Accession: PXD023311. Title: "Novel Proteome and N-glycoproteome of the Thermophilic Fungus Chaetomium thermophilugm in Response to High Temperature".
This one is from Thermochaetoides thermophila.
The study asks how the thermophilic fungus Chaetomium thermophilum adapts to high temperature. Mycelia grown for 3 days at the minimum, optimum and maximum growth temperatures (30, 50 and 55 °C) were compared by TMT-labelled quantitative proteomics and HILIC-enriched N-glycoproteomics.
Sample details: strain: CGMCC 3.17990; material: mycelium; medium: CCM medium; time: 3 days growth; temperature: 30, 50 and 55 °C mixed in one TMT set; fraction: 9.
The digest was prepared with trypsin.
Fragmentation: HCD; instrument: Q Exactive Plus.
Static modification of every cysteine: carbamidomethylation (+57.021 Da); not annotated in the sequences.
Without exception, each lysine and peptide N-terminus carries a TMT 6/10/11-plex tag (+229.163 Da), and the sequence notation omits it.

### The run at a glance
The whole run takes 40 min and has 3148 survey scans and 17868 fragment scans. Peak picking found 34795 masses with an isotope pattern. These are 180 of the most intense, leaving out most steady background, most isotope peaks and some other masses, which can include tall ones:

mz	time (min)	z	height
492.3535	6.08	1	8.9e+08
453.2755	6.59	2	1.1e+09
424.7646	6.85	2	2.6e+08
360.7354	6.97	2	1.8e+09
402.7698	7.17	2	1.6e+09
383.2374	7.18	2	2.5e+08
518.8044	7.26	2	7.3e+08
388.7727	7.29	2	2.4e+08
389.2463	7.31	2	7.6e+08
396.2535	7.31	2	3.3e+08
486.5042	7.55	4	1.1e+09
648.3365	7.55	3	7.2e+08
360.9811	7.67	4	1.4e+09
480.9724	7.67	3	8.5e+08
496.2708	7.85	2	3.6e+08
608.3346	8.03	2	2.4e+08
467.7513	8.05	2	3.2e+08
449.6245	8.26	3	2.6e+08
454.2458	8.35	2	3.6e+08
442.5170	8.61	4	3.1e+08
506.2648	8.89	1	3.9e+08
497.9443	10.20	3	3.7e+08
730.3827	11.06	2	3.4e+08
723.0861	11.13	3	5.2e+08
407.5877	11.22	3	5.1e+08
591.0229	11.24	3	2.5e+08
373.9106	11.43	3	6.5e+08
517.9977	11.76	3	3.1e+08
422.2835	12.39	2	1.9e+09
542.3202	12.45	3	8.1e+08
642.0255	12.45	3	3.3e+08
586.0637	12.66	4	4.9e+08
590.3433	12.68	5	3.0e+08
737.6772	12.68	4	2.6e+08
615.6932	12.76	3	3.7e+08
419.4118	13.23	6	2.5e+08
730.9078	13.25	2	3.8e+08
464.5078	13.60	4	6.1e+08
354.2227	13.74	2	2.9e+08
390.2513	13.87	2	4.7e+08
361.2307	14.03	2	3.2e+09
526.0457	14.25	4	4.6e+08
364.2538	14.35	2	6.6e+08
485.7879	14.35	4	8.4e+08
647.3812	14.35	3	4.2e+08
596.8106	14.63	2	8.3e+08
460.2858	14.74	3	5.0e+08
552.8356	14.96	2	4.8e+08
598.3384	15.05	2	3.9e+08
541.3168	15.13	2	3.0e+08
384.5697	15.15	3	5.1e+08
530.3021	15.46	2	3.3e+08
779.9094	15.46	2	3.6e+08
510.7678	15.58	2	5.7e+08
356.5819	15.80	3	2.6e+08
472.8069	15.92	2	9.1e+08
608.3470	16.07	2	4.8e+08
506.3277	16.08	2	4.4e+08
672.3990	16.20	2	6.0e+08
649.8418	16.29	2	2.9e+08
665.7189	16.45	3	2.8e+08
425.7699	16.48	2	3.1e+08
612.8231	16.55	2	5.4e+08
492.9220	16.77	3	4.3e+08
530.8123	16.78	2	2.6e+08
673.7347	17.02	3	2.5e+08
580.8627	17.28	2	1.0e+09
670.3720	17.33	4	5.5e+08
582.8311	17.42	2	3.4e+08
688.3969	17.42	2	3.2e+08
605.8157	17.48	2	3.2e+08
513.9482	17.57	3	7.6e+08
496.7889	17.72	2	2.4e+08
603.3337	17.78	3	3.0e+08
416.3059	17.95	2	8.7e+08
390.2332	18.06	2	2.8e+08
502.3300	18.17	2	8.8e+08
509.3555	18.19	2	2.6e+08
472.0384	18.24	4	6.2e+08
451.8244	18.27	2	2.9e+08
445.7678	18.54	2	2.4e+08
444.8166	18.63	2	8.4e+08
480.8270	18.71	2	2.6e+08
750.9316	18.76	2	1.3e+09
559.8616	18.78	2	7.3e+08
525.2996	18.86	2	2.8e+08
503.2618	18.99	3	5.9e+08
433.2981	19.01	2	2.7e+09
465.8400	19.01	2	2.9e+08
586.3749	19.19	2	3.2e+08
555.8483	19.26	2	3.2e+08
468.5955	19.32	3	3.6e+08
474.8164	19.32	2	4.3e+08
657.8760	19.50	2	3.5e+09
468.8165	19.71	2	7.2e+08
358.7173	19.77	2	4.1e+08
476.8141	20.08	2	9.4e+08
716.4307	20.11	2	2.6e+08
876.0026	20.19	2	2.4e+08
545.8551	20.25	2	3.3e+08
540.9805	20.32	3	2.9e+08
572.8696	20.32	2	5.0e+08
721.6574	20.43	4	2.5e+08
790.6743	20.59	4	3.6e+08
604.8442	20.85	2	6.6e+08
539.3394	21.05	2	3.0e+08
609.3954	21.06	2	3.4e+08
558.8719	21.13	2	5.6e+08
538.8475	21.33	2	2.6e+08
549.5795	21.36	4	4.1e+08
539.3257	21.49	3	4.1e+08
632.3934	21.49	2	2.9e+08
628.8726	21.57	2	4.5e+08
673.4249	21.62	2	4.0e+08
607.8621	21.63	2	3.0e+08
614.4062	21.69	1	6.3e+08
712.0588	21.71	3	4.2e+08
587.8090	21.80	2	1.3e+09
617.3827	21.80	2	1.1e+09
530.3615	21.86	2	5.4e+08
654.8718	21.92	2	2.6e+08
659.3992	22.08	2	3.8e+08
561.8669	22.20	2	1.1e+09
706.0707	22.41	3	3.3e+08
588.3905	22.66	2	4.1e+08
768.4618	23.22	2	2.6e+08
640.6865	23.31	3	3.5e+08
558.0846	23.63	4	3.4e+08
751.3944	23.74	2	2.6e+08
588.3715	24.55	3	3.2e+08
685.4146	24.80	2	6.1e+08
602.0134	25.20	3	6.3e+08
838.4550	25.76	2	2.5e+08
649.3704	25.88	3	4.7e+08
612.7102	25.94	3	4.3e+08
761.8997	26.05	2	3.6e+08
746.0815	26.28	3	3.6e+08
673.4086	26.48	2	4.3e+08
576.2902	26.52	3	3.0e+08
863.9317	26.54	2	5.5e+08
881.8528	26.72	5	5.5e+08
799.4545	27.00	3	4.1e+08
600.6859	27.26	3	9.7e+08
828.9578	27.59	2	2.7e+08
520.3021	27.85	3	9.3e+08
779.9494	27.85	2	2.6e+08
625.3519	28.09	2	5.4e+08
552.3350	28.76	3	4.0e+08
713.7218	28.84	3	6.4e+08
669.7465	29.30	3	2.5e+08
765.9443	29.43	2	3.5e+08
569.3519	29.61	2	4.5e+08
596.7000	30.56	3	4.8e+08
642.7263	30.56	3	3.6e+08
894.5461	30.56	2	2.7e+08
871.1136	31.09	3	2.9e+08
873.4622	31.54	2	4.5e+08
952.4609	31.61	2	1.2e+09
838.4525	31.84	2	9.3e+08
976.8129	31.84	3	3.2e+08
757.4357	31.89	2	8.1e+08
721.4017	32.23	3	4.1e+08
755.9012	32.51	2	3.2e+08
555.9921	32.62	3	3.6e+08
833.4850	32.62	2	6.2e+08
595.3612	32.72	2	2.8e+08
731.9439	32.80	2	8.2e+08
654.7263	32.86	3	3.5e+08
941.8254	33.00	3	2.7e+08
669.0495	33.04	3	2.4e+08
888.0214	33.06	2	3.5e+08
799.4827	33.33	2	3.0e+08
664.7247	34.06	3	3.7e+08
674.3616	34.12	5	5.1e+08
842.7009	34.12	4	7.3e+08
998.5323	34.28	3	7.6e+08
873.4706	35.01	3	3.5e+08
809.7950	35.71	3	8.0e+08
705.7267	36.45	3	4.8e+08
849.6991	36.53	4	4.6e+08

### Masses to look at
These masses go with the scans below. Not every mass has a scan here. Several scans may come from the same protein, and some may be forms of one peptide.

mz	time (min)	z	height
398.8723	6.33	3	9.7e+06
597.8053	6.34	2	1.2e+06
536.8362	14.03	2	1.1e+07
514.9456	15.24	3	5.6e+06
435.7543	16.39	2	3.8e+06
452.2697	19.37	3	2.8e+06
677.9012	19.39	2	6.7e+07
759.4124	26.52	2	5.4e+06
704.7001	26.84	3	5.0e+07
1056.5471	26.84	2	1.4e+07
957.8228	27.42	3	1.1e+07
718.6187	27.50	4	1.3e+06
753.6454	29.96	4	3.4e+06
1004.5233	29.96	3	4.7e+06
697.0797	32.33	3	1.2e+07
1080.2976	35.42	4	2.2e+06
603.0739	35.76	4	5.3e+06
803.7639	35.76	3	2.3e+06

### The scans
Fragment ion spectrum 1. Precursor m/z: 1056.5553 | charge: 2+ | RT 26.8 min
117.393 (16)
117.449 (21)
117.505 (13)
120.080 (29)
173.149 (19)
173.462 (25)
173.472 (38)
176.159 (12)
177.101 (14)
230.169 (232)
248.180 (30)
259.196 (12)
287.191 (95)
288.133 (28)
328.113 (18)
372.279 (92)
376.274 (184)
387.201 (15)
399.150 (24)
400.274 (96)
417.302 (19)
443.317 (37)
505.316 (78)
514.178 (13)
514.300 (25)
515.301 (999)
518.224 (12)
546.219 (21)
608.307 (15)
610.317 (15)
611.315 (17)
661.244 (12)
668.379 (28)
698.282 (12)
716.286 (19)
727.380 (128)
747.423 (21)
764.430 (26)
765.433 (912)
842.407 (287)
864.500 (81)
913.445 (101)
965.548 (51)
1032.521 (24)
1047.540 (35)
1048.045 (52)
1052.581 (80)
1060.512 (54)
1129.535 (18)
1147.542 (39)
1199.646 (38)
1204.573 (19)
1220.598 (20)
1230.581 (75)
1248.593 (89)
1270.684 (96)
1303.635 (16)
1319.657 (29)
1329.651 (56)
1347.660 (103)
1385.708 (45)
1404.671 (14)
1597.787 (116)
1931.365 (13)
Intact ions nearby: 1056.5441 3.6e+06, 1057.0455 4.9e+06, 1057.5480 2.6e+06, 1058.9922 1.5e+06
Potential peptides:
- GIDPDDAFSTVPYEK, 90%
From: Peptidase M1 leukotriene A4 hydrolase/aminopeptidase C-terminal domain-containing protein (CTHT_0062520, G0SE57, Chaetomium thermophilum)
Peak assignments:
376.274 y(1)
505.316 y(2)
668.379 y(3)
765.433 y(4)
864.500 y(5)
965.548 y(6)
1052.581 y(7)
1199.646 y(8)
1270.684 y(9)
1385.708 y(10)
1597.787 y(12)
287.191 b(1)
400.274 b(2)
515.301 b(3)
727.380 b(5)
842.407 b(6)
913.445 b(7)
1060.512 b(8)
1147.542 b(9)
1248.593 b(10)
1347.660 b(11)
747.423 y(4)-H2O
1129.535 b(9)-H2O
1230.581 b(10)-H2O
1329.651 b(11)-H2O
259.196 a(1)
372.279 a(2)
1032.521 a(8)
1220.598 a(10)
1319.657 a(11)
1047.540 prec-H2O++
328.113 internal-DPD
399.150 internal-PDDA
546.219 internal-PDDAF
120.080 imm. F
230.169 intact tag
1048.045 prec-H2O++ isotope

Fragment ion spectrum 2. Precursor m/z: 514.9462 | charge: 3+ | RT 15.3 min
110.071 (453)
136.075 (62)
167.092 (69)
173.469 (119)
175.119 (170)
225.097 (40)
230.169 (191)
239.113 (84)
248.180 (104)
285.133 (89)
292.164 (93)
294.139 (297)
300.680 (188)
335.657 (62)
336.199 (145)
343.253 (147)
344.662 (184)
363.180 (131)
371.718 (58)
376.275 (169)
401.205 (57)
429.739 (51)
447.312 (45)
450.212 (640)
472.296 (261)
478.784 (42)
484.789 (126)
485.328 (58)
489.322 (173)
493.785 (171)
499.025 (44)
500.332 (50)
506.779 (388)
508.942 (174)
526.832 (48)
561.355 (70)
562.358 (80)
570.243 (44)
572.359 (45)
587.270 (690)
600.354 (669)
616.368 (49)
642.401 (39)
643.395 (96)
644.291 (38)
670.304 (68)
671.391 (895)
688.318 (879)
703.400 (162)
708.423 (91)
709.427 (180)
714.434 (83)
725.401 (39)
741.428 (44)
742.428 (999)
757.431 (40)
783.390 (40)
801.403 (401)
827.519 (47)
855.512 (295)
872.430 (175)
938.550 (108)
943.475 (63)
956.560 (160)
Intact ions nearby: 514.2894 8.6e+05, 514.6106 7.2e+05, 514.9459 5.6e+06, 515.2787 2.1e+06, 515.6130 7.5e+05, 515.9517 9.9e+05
Potential peptides:
- LEQAALTHSGMR, 99%
From: Ribonuclease III-like protein (CTHT_0005990, G0RYA4, Chaetomium thermophilum)
Peak assignments:
175.119 y(1)
363.180 y(3)
450.212 y(4)
587.270 y(5)
294.139 y(5)++
688.318 y(6)
344.662 y(6)++
801.403 y(7)
401.205 y(7)++
943.475 y(9)
343.253 b(1)
472.296 b(2)
600.354 b(3)
671.391 b(4)
742.428 b(5)
855.512 b(6)
956.560 b(7)
570.243 y(5)-NH3
285.133 y(5)-H2O++
670.304 y(6)-H2O
335.657 y(6)-H2O++
783.390 y(7)-H2O
725.401 b(5)-NH3
938.550 b(7)-H2O
572.359 a(3)
643.395 a(4)
714.434 a(5)
827.519 a(6)
508.942 prec-H2O+++
225.097 internal-HS
239.113 internal-TH
110.071 imm. H
230.169 intact tag

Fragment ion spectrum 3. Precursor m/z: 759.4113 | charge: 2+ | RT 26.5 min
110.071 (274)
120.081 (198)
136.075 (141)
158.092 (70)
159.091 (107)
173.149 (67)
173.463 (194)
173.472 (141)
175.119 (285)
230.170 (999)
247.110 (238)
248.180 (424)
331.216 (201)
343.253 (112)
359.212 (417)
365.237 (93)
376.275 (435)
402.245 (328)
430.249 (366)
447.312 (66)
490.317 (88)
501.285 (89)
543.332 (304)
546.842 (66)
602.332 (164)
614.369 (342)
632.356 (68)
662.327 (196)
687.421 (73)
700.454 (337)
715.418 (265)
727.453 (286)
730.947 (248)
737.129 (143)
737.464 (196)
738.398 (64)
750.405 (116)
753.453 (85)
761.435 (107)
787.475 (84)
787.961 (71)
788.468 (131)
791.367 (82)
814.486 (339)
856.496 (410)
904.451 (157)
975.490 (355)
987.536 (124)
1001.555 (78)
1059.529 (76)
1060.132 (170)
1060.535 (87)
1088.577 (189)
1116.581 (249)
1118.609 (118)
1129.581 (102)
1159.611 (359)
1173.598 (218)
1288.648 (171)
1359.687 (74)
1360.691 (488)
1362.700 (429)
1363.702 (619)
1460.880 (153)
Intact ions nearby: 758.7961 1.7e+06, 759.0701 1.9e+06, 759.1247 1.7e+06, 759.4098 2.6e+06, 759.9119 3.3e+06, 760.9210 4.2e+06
Potential peptides:
- EAIAIEMEGIGR, 99%
From: Conserved oligomeric Golgi complex subunit 3 (CTHT_0016260, G0S277, Chaetomium thermophilum)
Peak assignments:
175.119 y(1)
402.245 y(4)
662.327 y(6)
791.367 y(7)
904.451 y(8)
975.490 y(9)
1088.577 y(10)
1159.611 y(11)
359.212 b(1)
430.249 b(2)
543.332 b(3)
614.369 b(4)
727.453 b(5)
856.496 b(6)
987.536 b(7)
1116.581 b(8)
1173.598 b(9)
158.092 y(1)-NH3
331.216 a(1)
750.405 prec-H2O++
230.170 intact tag

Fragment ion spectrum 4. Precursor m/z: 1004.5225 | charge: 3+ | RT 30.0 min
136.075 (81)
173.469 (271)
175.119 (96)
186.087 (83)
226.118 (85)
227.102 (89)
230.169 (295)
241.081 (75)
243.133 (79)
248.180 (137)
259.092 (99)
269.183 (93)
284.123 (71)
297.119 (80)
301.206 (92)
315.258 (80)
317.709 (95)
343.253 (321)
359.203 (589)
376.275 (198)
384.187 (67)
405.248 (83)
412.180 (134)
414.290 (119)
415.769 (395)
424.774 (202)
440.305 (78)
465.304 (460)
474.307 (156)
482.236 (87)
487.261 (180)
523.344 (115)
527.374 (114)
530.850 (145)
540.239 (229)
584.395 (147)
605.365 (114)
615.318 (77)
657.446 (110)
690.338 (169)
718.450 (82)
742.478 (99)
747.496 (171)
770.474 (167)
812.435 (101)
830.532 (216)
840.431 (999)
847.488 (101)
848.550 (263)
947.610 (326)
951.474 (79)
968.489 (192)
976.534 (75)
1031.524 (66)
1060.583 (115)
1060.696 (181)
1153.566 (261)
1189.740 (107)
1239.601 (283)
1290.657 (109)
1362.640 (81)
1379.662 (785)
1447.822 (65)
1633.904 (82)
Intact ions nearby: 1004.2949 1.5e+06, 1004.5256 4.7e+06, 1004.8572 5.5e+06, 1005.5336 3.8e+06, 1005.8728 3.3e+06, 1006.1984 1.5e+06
Potential peptides:
- LPPPLTVLEEEGQPEGQQPQQQPSR, 99%
From: Uncharacterized protein (CTHT_0040850, G0SA34, Chaetomium thermophilum)
Peak assignments:
175.119 y(1)
359.203 y(3)
487.261 y(4)
615.318 y(5)
840.431 y(7)
968.489 y(8)
1153.566 y(10)
1379.662 y(12)
690.338 y(12)++
343.253 b(1)
440.305 b(2)
747.496 b(5)
848.550 b(6)
947.610 b(7)
1060.696 b(8)
1189.740 b(9)
1447.822 b(11)
1362.640 y(12)-NH3
830.532 b(6)-H2O
315.258 a(1)
186.087 internal-GQ
226.118 internal-QP
227.102 internal-PE
241.081 internal-EE-H2O
243.133 internal-LE
259.092 internal-EE
284.123 internal-PEG
405.248 internal-PPPL
412.180 internal-EGQP
482.236 internal-QQPQ
540.239 internal-PEGQQ
605.365 internal-PPPLTV
230.169 intact tag

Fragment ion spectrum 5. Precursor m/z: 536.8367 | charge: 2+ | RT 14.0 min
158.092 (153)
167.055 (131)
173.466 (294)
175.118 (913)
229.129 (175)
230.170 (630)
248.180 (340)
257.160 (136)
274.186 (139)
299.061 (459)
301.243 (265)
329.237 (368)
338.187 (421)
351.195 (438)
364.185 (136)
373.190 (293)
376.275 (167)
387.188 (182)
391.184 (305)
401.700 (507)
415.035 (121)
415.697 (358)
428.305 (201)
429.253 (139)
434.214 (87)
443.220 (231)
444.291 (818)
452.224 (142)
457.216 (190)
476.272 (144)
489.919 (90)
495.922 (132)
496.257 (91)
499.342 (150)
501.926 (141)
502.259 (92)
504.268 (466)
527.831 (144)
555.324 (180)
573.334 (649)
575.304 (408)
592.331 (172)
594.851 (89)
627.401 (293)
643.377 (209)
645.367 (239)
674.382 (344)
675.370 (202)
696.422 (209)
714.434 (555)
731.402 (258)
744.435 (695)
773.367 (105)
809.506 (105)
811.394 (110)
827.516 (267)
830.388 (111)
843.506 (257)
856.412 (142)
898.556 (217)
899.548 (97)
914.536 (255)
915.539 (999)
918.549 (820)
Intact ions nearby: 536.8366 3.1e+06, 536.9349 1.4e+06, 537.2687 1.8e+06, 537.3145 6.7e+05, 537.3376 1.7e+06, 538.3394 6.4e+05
Potential peptides:
- VVAQSLAR, 99%
From: Uncharacterized protein (CTHT_0040850, G0SA34, Chaetomium thermophilum)
Peak assignments:
175.118 y(1)
645.367 y(6)
744.435 y(7)
329.237 b(1)
428.305 b(2)
499.342 b(3)
627.401 b(4)
714.434 b(5)
827.516 b(6)
898.556 b(7)
158.092 y(1)-NH3
229.129 y(2)-NH3
696.422 b(5)-H2O
809.506 b(6)-H2O
301.243 a(1)
527.831 prec-H2O++
230.170 intact tag

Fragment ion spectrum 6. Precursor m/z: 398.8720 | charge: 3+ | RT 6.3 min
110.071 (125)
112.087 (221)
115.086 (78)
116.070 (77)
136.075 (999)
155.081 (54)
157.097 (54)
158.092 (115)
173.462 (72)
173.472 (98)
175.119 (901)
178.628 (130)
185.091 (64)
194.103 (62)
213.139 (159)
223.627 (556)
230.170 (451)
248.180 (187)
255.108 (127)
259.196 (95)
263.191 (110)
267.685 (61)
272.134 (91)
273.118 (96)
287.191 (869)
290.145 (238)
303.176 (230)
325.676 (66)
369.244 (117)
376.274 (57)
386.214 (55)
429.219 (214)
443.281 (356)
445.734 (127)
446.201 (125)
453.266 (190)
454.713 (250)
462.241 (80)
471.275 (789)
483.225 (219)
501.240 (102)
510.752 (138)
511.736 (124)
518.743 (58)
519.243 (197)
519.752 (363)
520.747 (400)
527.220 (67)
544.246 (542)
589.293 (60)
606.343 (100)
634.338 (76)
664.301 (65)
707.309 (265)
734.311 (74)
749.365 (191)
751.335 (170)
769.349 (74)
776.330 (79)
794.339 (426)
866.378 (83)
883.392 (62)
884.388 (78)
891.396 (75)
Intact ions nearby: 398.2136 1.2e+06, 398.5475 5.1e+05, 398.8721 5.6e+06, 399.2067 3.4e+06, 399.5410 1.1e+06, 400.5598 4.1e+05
Potential peptides:
- GPSYDRDR, 99%
From: RRM domain-containing protein (CTHT_0062190, G0SE27, Chaetomium thermophilum)
Peak assignments:
175.119 y(1)
290.145 y(2)
223.627 y(3)++
454.713 y(7)++
287.191 b(1)
471.275 b(3)
634.338 b(4)
749.365 b(5)
510.752 b(7)++
158.092 y(1)-NH3
272.134 y(2)-H2O
273.118 y(2)-NH3
429.219 y(3)-NH3
544.246 y(4)-NH3
707.309 y(5)-NH3
794.339 y(6)-NH3
891.396 y(7)-NH3
446.201 y(7)-NH3++
453.266 b(3)-H2O
259.196 a(1)
443.281 a(3)
606.343 a(4)
157.097 internal-PS-CO
185.091 internal-PS
734.311 internal-PSYDRD
112.087 imm. R-NH3
136.075 imm. Y
230.170 intact tag

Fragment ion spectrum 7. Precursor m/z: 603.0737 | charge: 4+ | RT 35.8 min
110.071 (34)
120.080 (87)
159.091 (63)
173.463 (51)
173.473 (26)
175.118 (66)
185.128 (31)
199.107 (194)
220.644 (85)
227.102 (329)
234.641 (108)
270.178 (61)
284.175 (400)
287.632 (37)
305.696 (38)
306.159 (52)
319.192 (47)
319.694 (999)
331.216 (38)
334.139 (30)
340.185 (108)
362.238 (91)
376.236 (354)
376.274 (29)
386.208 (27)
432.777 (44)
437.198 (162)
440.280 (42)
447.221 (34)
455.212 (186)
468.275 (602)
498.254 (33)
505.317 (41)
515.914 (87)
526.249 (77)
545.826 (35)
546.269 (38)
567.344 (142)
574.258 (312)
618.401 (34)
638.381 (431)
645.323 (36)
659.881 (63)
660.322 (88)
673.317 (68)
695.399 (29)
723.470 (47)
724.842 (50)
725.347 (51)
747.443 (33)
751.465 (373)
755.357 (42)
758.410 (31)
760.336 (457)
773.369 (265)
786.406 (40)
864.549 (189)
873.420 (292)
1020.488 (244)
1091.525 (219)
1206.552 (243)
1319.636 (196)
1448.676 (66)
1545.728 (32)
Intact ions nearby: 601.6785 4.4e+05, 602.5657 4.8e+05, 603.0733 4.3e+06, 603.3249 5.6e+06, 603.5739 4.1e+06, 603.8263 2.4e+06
Potential peptides:
- THVALLPELDAFLWHMMR, 99%
From: N-acetyltransferase-like protein (CTHT_0036120, G0S7A1, Chaetomium thermophilum)
Peak assignments:
175.118 y(1)
306.159 y(2)
437.198 y(3)
574.258 y(4)
287.632 y(4)++
760.336 y(5)
873.420 y(6)
1020.488 y(7)
1091.525 y(8)
546.269 y(8)++
1206.552 y(9)
1319.636 y(10)
660.322 y(10)++
1448.676 y(11)
724.842 y(11)++
1545.728 y(12)
773.369 y(12)++
515.914 y(12)+++
331.216 b(1)
468.275 b(2)
234.641 b(2)++
567.344 b(3)
284.175 b(3)++
638.381 b(4)
319.694 b(4)++
751.465 b(5)
376.236 b(5)++
864.549 b(6)
432.777 b(6)++
545.826 b(8)++
659.881 b(10)++
695.399 b(11)++
440.280 a(2)
723.470 a(5)
185.128 internal-AL
199.107 internal-PE-CO
227.102 internal-PE
334.139 internal-DAF
340.185 internal-LPE
447.221 internal-LDAF
455.212 internal-PELD
526.249 internal-PELDA
673.317 internal-PELDAF
110.071 imm. H
120.080 imm. F
159.091 imm. W
725.347 y(11)++ isotope

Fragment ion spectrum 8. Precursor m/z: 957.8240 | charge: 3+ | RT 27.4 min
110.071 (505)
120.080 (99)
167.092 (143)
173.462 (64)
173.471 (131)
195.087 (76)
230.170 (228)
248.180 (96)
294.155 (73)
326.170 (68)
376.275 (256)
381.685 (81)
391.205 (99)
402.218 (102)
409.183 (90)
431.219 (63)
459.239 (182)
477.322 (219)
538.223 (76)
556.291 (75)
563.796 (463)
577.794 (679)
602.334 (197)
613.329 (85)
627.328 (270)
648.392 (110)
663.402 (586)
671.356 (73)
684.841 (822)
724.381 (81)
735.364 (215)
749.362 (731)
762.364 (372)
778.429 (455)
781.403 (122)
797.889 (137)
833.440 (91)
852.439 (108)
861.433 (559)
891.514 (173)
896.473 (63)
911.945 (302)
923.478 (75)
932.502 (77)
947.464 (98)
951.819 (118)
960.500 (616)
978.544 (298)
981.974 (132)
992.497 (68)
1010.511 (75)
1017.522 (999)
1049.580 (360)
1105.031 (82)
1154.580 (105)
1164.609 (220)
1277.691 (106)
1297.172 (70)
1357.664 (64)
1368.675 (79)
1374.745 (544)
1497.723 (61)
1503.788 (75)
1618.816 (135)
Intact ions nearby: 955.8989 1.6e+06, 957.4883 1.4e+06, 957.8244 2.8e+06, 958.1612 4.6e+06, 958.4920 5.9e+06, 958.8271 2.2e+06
Potential peptides:
- GDTVCVVGHVDEPLDASIDWTK, 99%
From: LSM2-LSM8 complex subunit LSM8 (LSM8, G0SEY1, Chaetomium thermophilum)
Peak assignments:
376.275 y(1)
477.322 y(2)
663.402 y(3)
778.429 y(4)
891.514 y(5)
978.544 y(6)
1049.580 y(7)
1164.609 y(8)
1277.691 y(9)
1374.745 y(10)
1503.788 y(11)
1618.816 y(12)
402.218 b(2)
602.334 b(4)
762.364 b(5)
861.433 b(6)
960.500 b(7)
1017.522 b(8)
1154.580 b(9)
577.794 b(9)++
627.328 b(10)++
1368.675 b(11)
684.841 b(11)++
1497.723 b(12)
749.362 b(12)++
797.889 b(13)++
911.945 b(15)++
947.464 b(16)++
1105.031 b(19)++
981.974 b(17)-H2O++
833.440 a(6)
932.502 a(7)
951.819 prec-H2O+++
167.092 internal-GH-CO
195.087 internal-GH
294.155 internal-VGH
326.170 internal-PLD
409.183 internal-GHVD
110.071 imm. H
230.170 intact tag

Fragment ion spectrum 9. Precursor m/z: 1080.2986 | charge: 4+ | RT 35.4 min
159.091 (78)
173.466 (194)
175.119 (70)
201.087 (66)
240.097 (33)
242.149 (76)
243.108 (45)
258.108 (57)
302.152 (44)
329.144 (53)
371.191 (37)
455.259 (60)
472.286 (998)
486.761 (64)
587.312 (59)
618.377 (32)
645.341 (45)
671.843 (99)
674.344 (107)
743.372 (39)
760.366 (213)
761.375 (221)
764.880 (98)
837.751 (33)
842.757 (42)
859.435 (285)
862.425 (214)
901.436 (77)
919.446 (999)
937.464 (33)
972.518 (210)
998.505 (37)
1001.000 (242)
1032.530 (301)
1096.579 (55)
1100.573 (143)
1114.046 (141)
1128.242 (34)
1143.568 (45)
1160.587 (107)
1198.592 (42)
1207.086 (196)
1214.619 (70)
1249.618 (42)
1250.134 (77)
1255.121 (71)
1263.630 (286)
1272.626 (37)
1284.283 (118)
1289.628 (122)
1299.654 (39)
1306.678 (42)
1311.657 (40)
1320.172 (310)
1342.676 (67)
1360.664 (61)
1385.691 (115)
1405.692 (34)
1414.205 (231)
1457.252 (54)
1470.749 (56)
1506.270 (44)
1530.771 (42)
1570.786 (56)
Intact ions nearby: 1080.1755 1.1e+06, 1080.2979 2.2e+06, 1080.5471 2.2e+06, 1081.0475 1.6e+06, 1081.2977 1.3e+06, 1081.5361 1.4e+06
Potential peptides:
- SQAEDVLQNQWTSQRPEWLLM[+15.9949]GLAEQIGTSSDPSLR as its M+2 isotope, 90%
From: Importin N-terminal domain-containing protein (CTHT_0048920, G0SB52, Chaetomium thermophilum)
Peak assignments:
175.119 y(1)
472.286 y(4)
587.312 y(5)
674.344 y(6)
761.375 y(7)
862.425 y(8)
919.446 y(9)
1032.530 y(10)
1160.587 y(11)
1289.628 y(12)
1360.664 y(13)
1530.771 y(15)
645.341 b(4)
760.366 b(5)
859.435 b(6)
972.518 b(7)
1100.573 b(8)
1214.619 b(9)
1342.676 b(10)
1001.000 b(15)++
1114.046 b(17)++
1207.086 b(18)++
1263.630 b(19)++
1320.172 b(20)++
455.259 y(4)-NH3
743.372 y(7)-H2O
901.436 y(9)-H2O
1143.568 y(11)-NH3
1385.691 y(25)-H2O++
1255.121 b(19)-NH3++
1311.657 b(20)-NH3++
201.087 internal-AE
240.097 internal-EQ-H2O
242.149 internal-LQ
243.108 internal-QN
258.108 internal-EQ
329.144 internal-QAE
371.191 internal-EQI
159.091 imm. W

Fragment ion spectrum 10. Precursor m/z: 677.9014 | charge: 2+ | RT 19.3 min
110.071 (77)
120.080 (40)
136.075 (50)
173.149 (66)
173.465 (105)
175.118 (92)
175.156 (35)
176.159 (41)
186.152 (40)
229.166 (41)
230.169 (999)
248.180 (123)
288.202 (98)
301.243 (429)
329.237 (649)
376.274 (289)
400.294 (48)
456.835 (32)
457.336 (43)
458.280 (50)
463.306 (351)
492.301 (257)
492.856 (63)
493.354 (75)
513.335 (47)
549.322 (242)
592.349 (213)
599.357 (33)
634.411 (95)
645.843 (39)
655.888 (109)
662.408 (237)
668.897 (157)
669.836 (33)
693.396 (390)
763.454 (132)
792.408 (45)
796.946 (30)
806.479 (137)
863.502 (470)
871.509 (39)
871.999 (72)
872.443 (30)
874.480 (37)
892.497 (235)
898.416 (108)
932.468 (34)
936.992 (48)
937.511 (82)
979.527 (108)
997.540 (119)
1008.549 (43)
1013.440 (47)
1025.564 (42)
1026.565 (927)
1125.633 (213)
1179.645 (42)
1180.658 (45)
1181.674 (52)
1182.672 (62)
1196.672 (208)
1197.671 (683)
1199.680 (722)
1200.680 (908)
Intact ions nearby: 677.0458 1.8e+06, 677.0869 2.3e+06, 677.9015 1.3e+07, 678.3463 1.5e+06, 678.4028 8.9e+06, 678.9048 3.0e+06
Potential peptides:
- VYGLTESK, 99%
From: Peptidase M1 leukotriene A4 hydrolase/aminopeptidase C-terminal domain-containing protein (CTHT_0062520, G0SE57, Chaetomium thermophilum)
Peak assignments:
376.274 y(1)
463.306 y(2)
592.349 y(3)
693.396 y(4)
806.479 y(5)
863.502 y(6)
1026.565 y(7)
329.237 b(1)
492.301 b(2)
549.322 b(3)
662.408 b(4)
763.454 b(5)
892.497 b(6)
979.527 b(7)
1008.549 y(7)-H2O
874.480 b(6)-H2O
301.243 a(1)
634.411 a(4)
668.897 prec-H2O++
136.075 imm. Y
230.169 intact tag

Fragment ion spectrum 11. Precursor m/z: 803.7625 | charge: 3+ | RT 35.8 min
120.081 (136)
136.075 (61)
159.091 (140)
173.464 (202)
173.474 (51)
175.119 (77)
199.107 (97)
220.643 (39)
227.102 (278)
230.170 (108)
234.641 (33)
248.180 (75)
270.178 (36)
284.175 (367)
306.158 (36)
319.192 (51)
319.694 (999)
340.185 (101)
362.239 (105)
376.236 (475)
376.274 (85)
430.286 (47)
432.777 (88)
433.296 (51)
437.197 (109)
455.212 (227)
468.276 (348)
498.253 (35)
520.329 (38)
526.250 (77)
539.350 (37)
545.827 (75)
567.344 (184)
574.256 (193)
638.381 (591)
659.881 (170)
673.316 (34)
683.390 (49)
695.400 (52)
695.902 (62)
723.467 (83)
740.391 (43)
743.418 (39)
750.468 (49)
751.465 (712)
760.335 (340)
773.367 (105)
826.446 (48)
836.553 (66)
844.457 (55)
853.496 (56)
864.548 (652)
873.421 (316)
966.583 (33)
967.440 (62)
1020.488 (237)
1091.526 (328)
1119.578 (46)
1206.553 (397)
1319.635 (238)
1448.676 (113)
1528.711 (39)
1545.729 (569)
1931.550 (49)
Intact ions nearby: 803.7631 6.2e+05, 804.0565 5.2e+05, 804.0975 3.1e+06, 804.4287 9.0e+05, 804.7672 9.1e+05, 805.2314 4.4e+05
Same neutral mass as scan 7, in a different charge state and at about the same time. Shared peaks include scan 7's y(6), y(7), y(8), y(9), y(10), y(11), y(12) and y(12)++.
Potential peptides:
- THVALLPELDAFLWHMMR, 99%
From: N-acetyltransferase-like protein (CTHT_0036120, G0S7A1, Chaetomium thermophilum)
Peak assignments:
175.119 y(1)
306.158 y(2)
437.197 y(3)
574.256 y(4)
760.335 y(5)
873.421 y(6)
1020.488 y(7)
1091.526 y(8)
1206.553 y(9)
1319.635 y(10)
1448.676 y(11)
1545.729 y(12)
773.367 y(12)++
468.276 b(2)
234.641 b(2)++
567.344 b(3)
284.175 b(3)++
638.381 b(4)
319.694 b(4)++
751.465 b(5)
376.236 b(5)++
864.548 b(6)
432.777 b(6)++
545.827 b(8)++
659.881 b(10)++
695.400 b(11)++
1528.711 y(12)-NH3
539.350 a(3)
723.467 a(5)
836.553 a(6)
199.107 internal-PE-CO
227.102 internal-PE
340.185 internal-LPE
455.212 internal-PELD
526.250 internal-PELDA
673.316 internal-PELDAF
120.081 imm. F
159.091 imm. W
230.170 intact tag
695.902 b(11)++ isotope

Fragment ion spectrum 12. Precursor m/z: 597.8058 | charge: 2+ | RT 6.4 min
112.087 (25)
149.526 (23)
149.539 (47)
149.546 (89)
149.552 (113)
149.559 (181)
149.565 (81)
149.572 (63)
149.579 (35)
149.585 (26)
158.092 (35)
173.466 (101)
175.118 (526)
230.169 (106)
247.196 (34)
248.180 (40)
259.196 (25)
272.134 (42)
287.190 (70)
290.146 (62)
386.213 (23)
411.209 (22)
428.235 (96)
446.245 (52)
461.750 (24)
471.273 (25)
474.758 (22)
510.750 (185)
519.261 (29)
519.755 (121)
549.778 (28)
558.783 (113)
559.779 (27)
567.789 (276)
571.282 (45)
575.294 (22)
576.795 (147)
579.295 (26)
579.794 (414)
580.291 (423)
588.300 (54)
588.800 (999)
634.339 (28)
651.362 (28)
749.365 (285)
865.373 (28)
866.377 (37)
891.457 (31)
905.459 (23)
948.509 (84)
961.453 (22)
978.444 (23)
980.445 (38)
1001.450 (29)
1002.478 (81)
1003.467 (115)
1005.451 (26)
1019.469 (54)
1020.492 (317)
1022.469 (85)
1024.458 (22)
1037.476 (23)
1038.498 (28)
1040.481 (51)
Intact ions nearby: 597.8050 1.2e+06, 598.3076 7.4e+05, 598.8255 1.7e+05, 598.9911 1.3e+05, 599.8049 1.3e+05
Same neutral mass as scan 6, at another charge and at about the same time. The peaks in common include that scan's b(1), b(3), b(4), b(5), b(7)++, y(1) and y(2).
Potential peptides:
- GPSYDRDR, 98%
From: RRM domain-containing protein (CTHT_0062190, G0SE27, Chaetomium thermophilum)
Peak assignments:
175.118 y(1)
290.146 y(2)
446.245 y(3)
287.190 b(1)
471.273 b(3)
634.339 b(4)
749.365 b(5)
905.459 b(6)
1020.492 b(7)
510.750 b(7)++
158.092 y(1)-NH3
272.134 y(2)-H2O
428.235 y(3)-H2O
1002.478 b(7)-H2O
1003.467 b(7)-NH3
259.196 a(1)
588.800 prec-H2O++
112.087 imm. R-NH3
230.169 intact tag

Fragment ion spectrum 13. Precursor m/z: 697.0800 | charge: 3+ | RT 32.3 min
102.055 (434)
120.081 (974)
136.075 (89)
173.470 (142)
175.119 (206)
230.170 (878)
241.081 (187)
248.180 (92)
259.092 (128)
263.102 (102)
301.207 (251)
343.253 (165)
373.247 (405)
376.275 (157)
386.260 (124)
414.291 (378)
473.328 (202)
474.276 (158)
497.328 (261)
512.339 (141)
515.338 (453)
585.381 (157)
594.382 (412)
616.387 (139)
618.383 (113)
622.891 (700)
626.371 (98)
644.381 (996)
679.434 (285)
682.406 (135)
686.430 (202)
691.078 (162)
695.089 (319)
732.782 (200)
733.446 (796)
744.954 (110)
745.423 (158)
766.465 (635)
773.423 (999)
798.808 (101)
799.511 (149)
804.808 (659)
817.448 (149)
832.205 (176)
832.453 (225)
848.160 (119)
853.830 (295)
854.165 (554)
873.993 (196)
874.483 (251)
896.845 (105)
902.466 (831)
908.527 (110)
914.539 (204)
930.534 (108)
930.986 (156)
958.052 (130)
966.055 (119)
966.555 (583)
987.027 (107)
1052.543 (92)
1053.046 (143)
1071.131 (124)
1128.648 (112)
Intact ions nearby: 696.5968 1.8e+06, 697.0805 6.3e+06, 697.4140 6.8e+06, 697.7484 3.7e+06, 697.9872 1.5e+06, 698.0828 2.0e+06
Potential peptides:
- LLETLLTESDKNVR, 90%
From: Importin N-terminal domain-containing protein (CTHT_0048920, G0SB52, Chaetomium thermophilum)
Peak assignments:
175.119 y(1)
373.247 y(4)++
474.276 y(6)++
817.448 y(12)++
873.993 y(13)++
343.253 b(1)
585.381 b(3)
686.430 b(4)
799.511 b(5)
908.527 b(12)++
958.052 b(13)++
691.078 prec-H2O+++
102.055 imm. E
230.170 intact tag

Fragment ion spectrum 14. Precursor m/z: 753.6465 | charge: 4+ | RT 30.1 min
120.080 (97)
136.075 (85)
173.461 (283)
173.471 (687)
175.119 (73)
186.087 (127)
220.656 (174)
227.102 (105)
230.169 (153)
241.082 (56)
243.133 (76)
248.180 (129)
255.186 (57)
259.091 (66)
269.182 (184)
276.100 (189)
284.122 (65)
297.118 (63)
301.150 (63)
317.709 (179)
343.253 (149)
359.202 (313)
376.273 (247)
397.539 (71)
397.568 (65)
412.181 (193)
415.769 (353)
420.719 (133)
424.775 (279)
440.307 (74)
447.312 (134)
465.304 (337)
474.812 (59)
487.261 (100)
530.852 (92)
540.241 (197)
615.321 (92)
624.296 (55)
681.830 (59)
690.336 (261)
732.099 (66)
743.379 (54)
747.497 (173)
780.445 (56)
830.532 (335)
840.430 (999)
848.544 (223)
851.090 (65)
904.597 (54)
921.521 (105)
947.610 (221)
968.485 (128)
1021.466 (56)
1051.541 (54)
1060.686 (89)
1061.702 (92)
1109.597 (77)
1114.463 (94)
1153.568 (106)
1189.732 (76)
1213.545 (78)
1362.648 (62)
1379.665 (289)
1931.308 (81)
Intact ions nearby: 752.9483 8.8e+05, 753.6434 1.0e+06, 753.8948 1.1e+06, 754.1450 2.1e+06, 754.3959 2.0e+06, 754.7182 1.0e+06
The same neutral mass as scan 4, in a different charge state and at about the same time. Shared peaks include scan 4's y(3), y(4), y(5), y(7), y(8), y(10), y(12) and y(12)++.
Potential peptides:
- LPPPLTVLEEEGQPEGQQPQQQPSR, 99%
From: Uncharacterized protein (CTHT_0040850, G0SA34, Chaetomium thermophilum)
Peak assignments:
175.119 y(1)
359.202 y(3)
487.261 y(4)
615.321 y(5)
743.379 y(6)
840.430 y(7)
420.719 y(7)++
968.485 y(8)
1153.568 y(10)
1379.665 y(12)
690.336 y(12)++
343.253 b(1)
440.307 b(2)
747.497 b(5)
848.544 b(6)
947.610 b(7)
1060.686 b(8)
1189.732 b(9)
1362.648 y(12)-NH3
830.532 b(6)-H2O
186.087 internal-GQ
227.102 internal-PE
241.082 internal-EE-H2O
243.133 internal-LE
259.091 internal-EE
284.122 internal-PEG
412.181 internal-EGQP
540.241 internal-PEGQQ
230.169 intact tag

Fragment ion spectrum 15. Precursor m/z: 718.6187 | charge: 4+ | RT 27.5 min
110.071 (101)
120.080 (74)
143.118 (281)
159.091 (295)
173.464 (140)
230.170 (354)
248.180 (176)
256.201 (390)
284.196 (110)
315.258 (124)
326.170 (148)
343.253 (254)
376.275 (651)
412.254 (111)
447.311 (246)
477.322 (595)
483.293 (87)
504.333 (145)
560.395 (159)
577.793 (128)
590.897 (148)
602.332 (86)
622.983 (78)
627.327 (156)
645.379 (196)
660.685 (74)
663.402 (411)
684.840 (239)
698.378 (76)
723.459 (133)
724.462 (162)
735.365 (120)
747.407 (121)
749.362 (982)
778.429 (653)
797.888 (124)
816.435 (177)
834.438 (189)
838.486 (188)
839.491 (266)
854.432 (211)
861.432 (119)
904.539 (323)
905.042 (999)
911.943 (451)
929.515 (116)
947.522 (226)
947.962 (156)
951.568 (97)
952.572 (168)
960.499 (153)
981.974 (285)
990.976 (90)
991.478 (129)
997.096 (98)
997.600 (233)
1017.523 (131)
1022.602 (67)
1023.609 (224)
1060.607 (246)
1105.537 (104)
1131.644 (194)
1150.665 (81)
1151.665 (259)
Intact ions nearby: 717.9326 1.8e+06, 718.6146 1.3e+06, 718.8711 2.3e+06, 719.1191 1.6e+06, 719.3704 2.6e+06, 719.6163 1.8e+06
The same neutral mass as scan 8, in a different charge state and at about the same time. The peaks in common include scan 8's b(11)++, b(12)++, b(13)++, b(15)++, y(1), y(2), y(3) and y(4).
Potential peptides:
- GDTVCVVGHVDEPLDASIDWTK, 99%
From: LSM2-LSM8 complex subunit LSM8 (LSM8, G0SEY1, Chaetomium thermophilum)
Peak assignments:
376.275 y(1)
477.322 y(2)
663.402 y(3)
778.429 y(4)
602.332 b(4)
861.432 b(6)
960.499 b(7)
1017.523 b(8)
577.793 b(9)++
627.327 b(10)++
684.840 b(11)++
749.362 b(12)++
797.888 b(13)++
854.432 b(14)++
911.943 b(15)++
990.976 b(17)++
947.962 y(15)-NH3++
981.974 b(17)-H2O++
326.170 internal-PLD
110.071 imm. H
159.091 imm. W
230.170 intact tag
991.478 b(17)++ isotope

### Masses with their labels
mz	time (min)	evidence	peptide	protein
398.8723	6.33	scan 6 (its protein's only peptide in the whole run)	GPSYDRDR	RRM domain-containing protein (G0SE27) (rests on one peptide)
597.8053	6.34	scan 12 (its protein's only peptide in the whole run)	GPSYDRDR	RRM domain-containing protein (G0SE27) (rests on one peptide)
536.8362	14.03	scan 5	VVAQSLAR	Uncharacterized protein (G0SA34)
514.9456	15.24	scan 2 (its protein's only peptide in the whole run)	LEQAALTHSGMR	Ribonuclease III-like protein (G0RYA4) (rests on one peptide)
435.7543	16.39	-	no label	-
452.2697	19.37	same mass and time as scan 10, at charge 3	VYGLTESK	Peptidase M1 leukotriene A4 hydrolase/aminopeptidase C-terminal domain-containing protein (G0SE57)
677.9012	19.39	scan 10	VYGLTESK	Peptidase M1 leukotriene A4 hydrolase/aminopeptidase C-terminal domain-containing protein (G0SE57)
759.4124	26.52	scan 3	EAIAIEMEGIGR	Conserved oligomeric Golgi complex subunit 3 (G0S277)
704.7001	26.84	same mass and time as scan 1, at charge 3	GIDPDDAFSTVPYEK	Peptidase M1 leukotriene A4 hydrolase/aminopeptidase C-terminal domain-containing protein (G0SE57)
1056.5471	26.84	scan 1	GIDPDDAFSTVPYEK	Peptidase M1 leukotriene A4 hydrolase/aminopeptidase C-terminal domain-containing protein (G0SE57)
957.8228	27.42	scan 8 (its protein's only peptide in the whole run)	GDTVCVVGHVDEPLDASIDWTK	LSM8 (rests on one peptide)
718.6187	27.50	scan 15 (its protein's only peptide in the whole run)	GDTVCVVGHVDEPLDASIDWTK	LSM8 (rests on one peptide)
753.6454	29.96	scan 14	LPPPLTVLEEEGQPEGQQPQQQPSR	Uncharacterized protein (G0SA34)
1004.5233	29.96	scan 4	LPPPLTVLEEEGQPEGQQPQQQPSR	Uncharacterized protein (G0SA34)
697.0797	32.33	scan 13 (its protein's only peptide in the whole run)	LLETLLTESDKNVR	Importin N-terminal domain-containing protein (G0SB52) (rests on one peptide)
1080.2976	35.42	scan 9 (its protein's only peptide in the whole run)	SQAEDVLQNQWTSQRPEWLLM[+15.9949]GLAEQIGTSSDPSLR as its M+2 isotope	Importin N-terminal domain-containing protein (G0SB52) (rests on one peptide)
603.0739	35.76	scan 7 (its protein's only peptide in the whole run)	THVALLPELDAFLWHMMR	N-acetyltransferase-like protein (G0S7A1) (rests on one peptide)
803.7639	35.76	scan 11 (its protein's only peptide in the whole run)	THVALLPELDAFLWHMMR	N-acetyltransferase-like protein (G0S7A1) (rests on one peptide)

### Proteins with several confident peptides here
- Scans 1 and 10: 2 peptides of Peptidase M1 leukotriene A4 hydrolase/aminopeptidase C-terminal domain-containing protein (CTHT_0062520, G0SE57, Chaetomium thermophilum). These scans cover residues 371-385 and 523-530 of its 612 residues.
- Scans 4, 5 and 14: 2 peptides of Uncharacterized protein (CTHT_0040850, G0SA34, Chaetomium thermophilum). These scans cover residues 85-92 and 242-266 of its 424 residues.
- Scans 9 and 13: 2 peptides of Importin N-terminal domain-containing protein (CTHT_0048920, G0SB52, Chaetomium thermophilum). These scans cover residues 28-63 and 104-117 of its 1114 residues.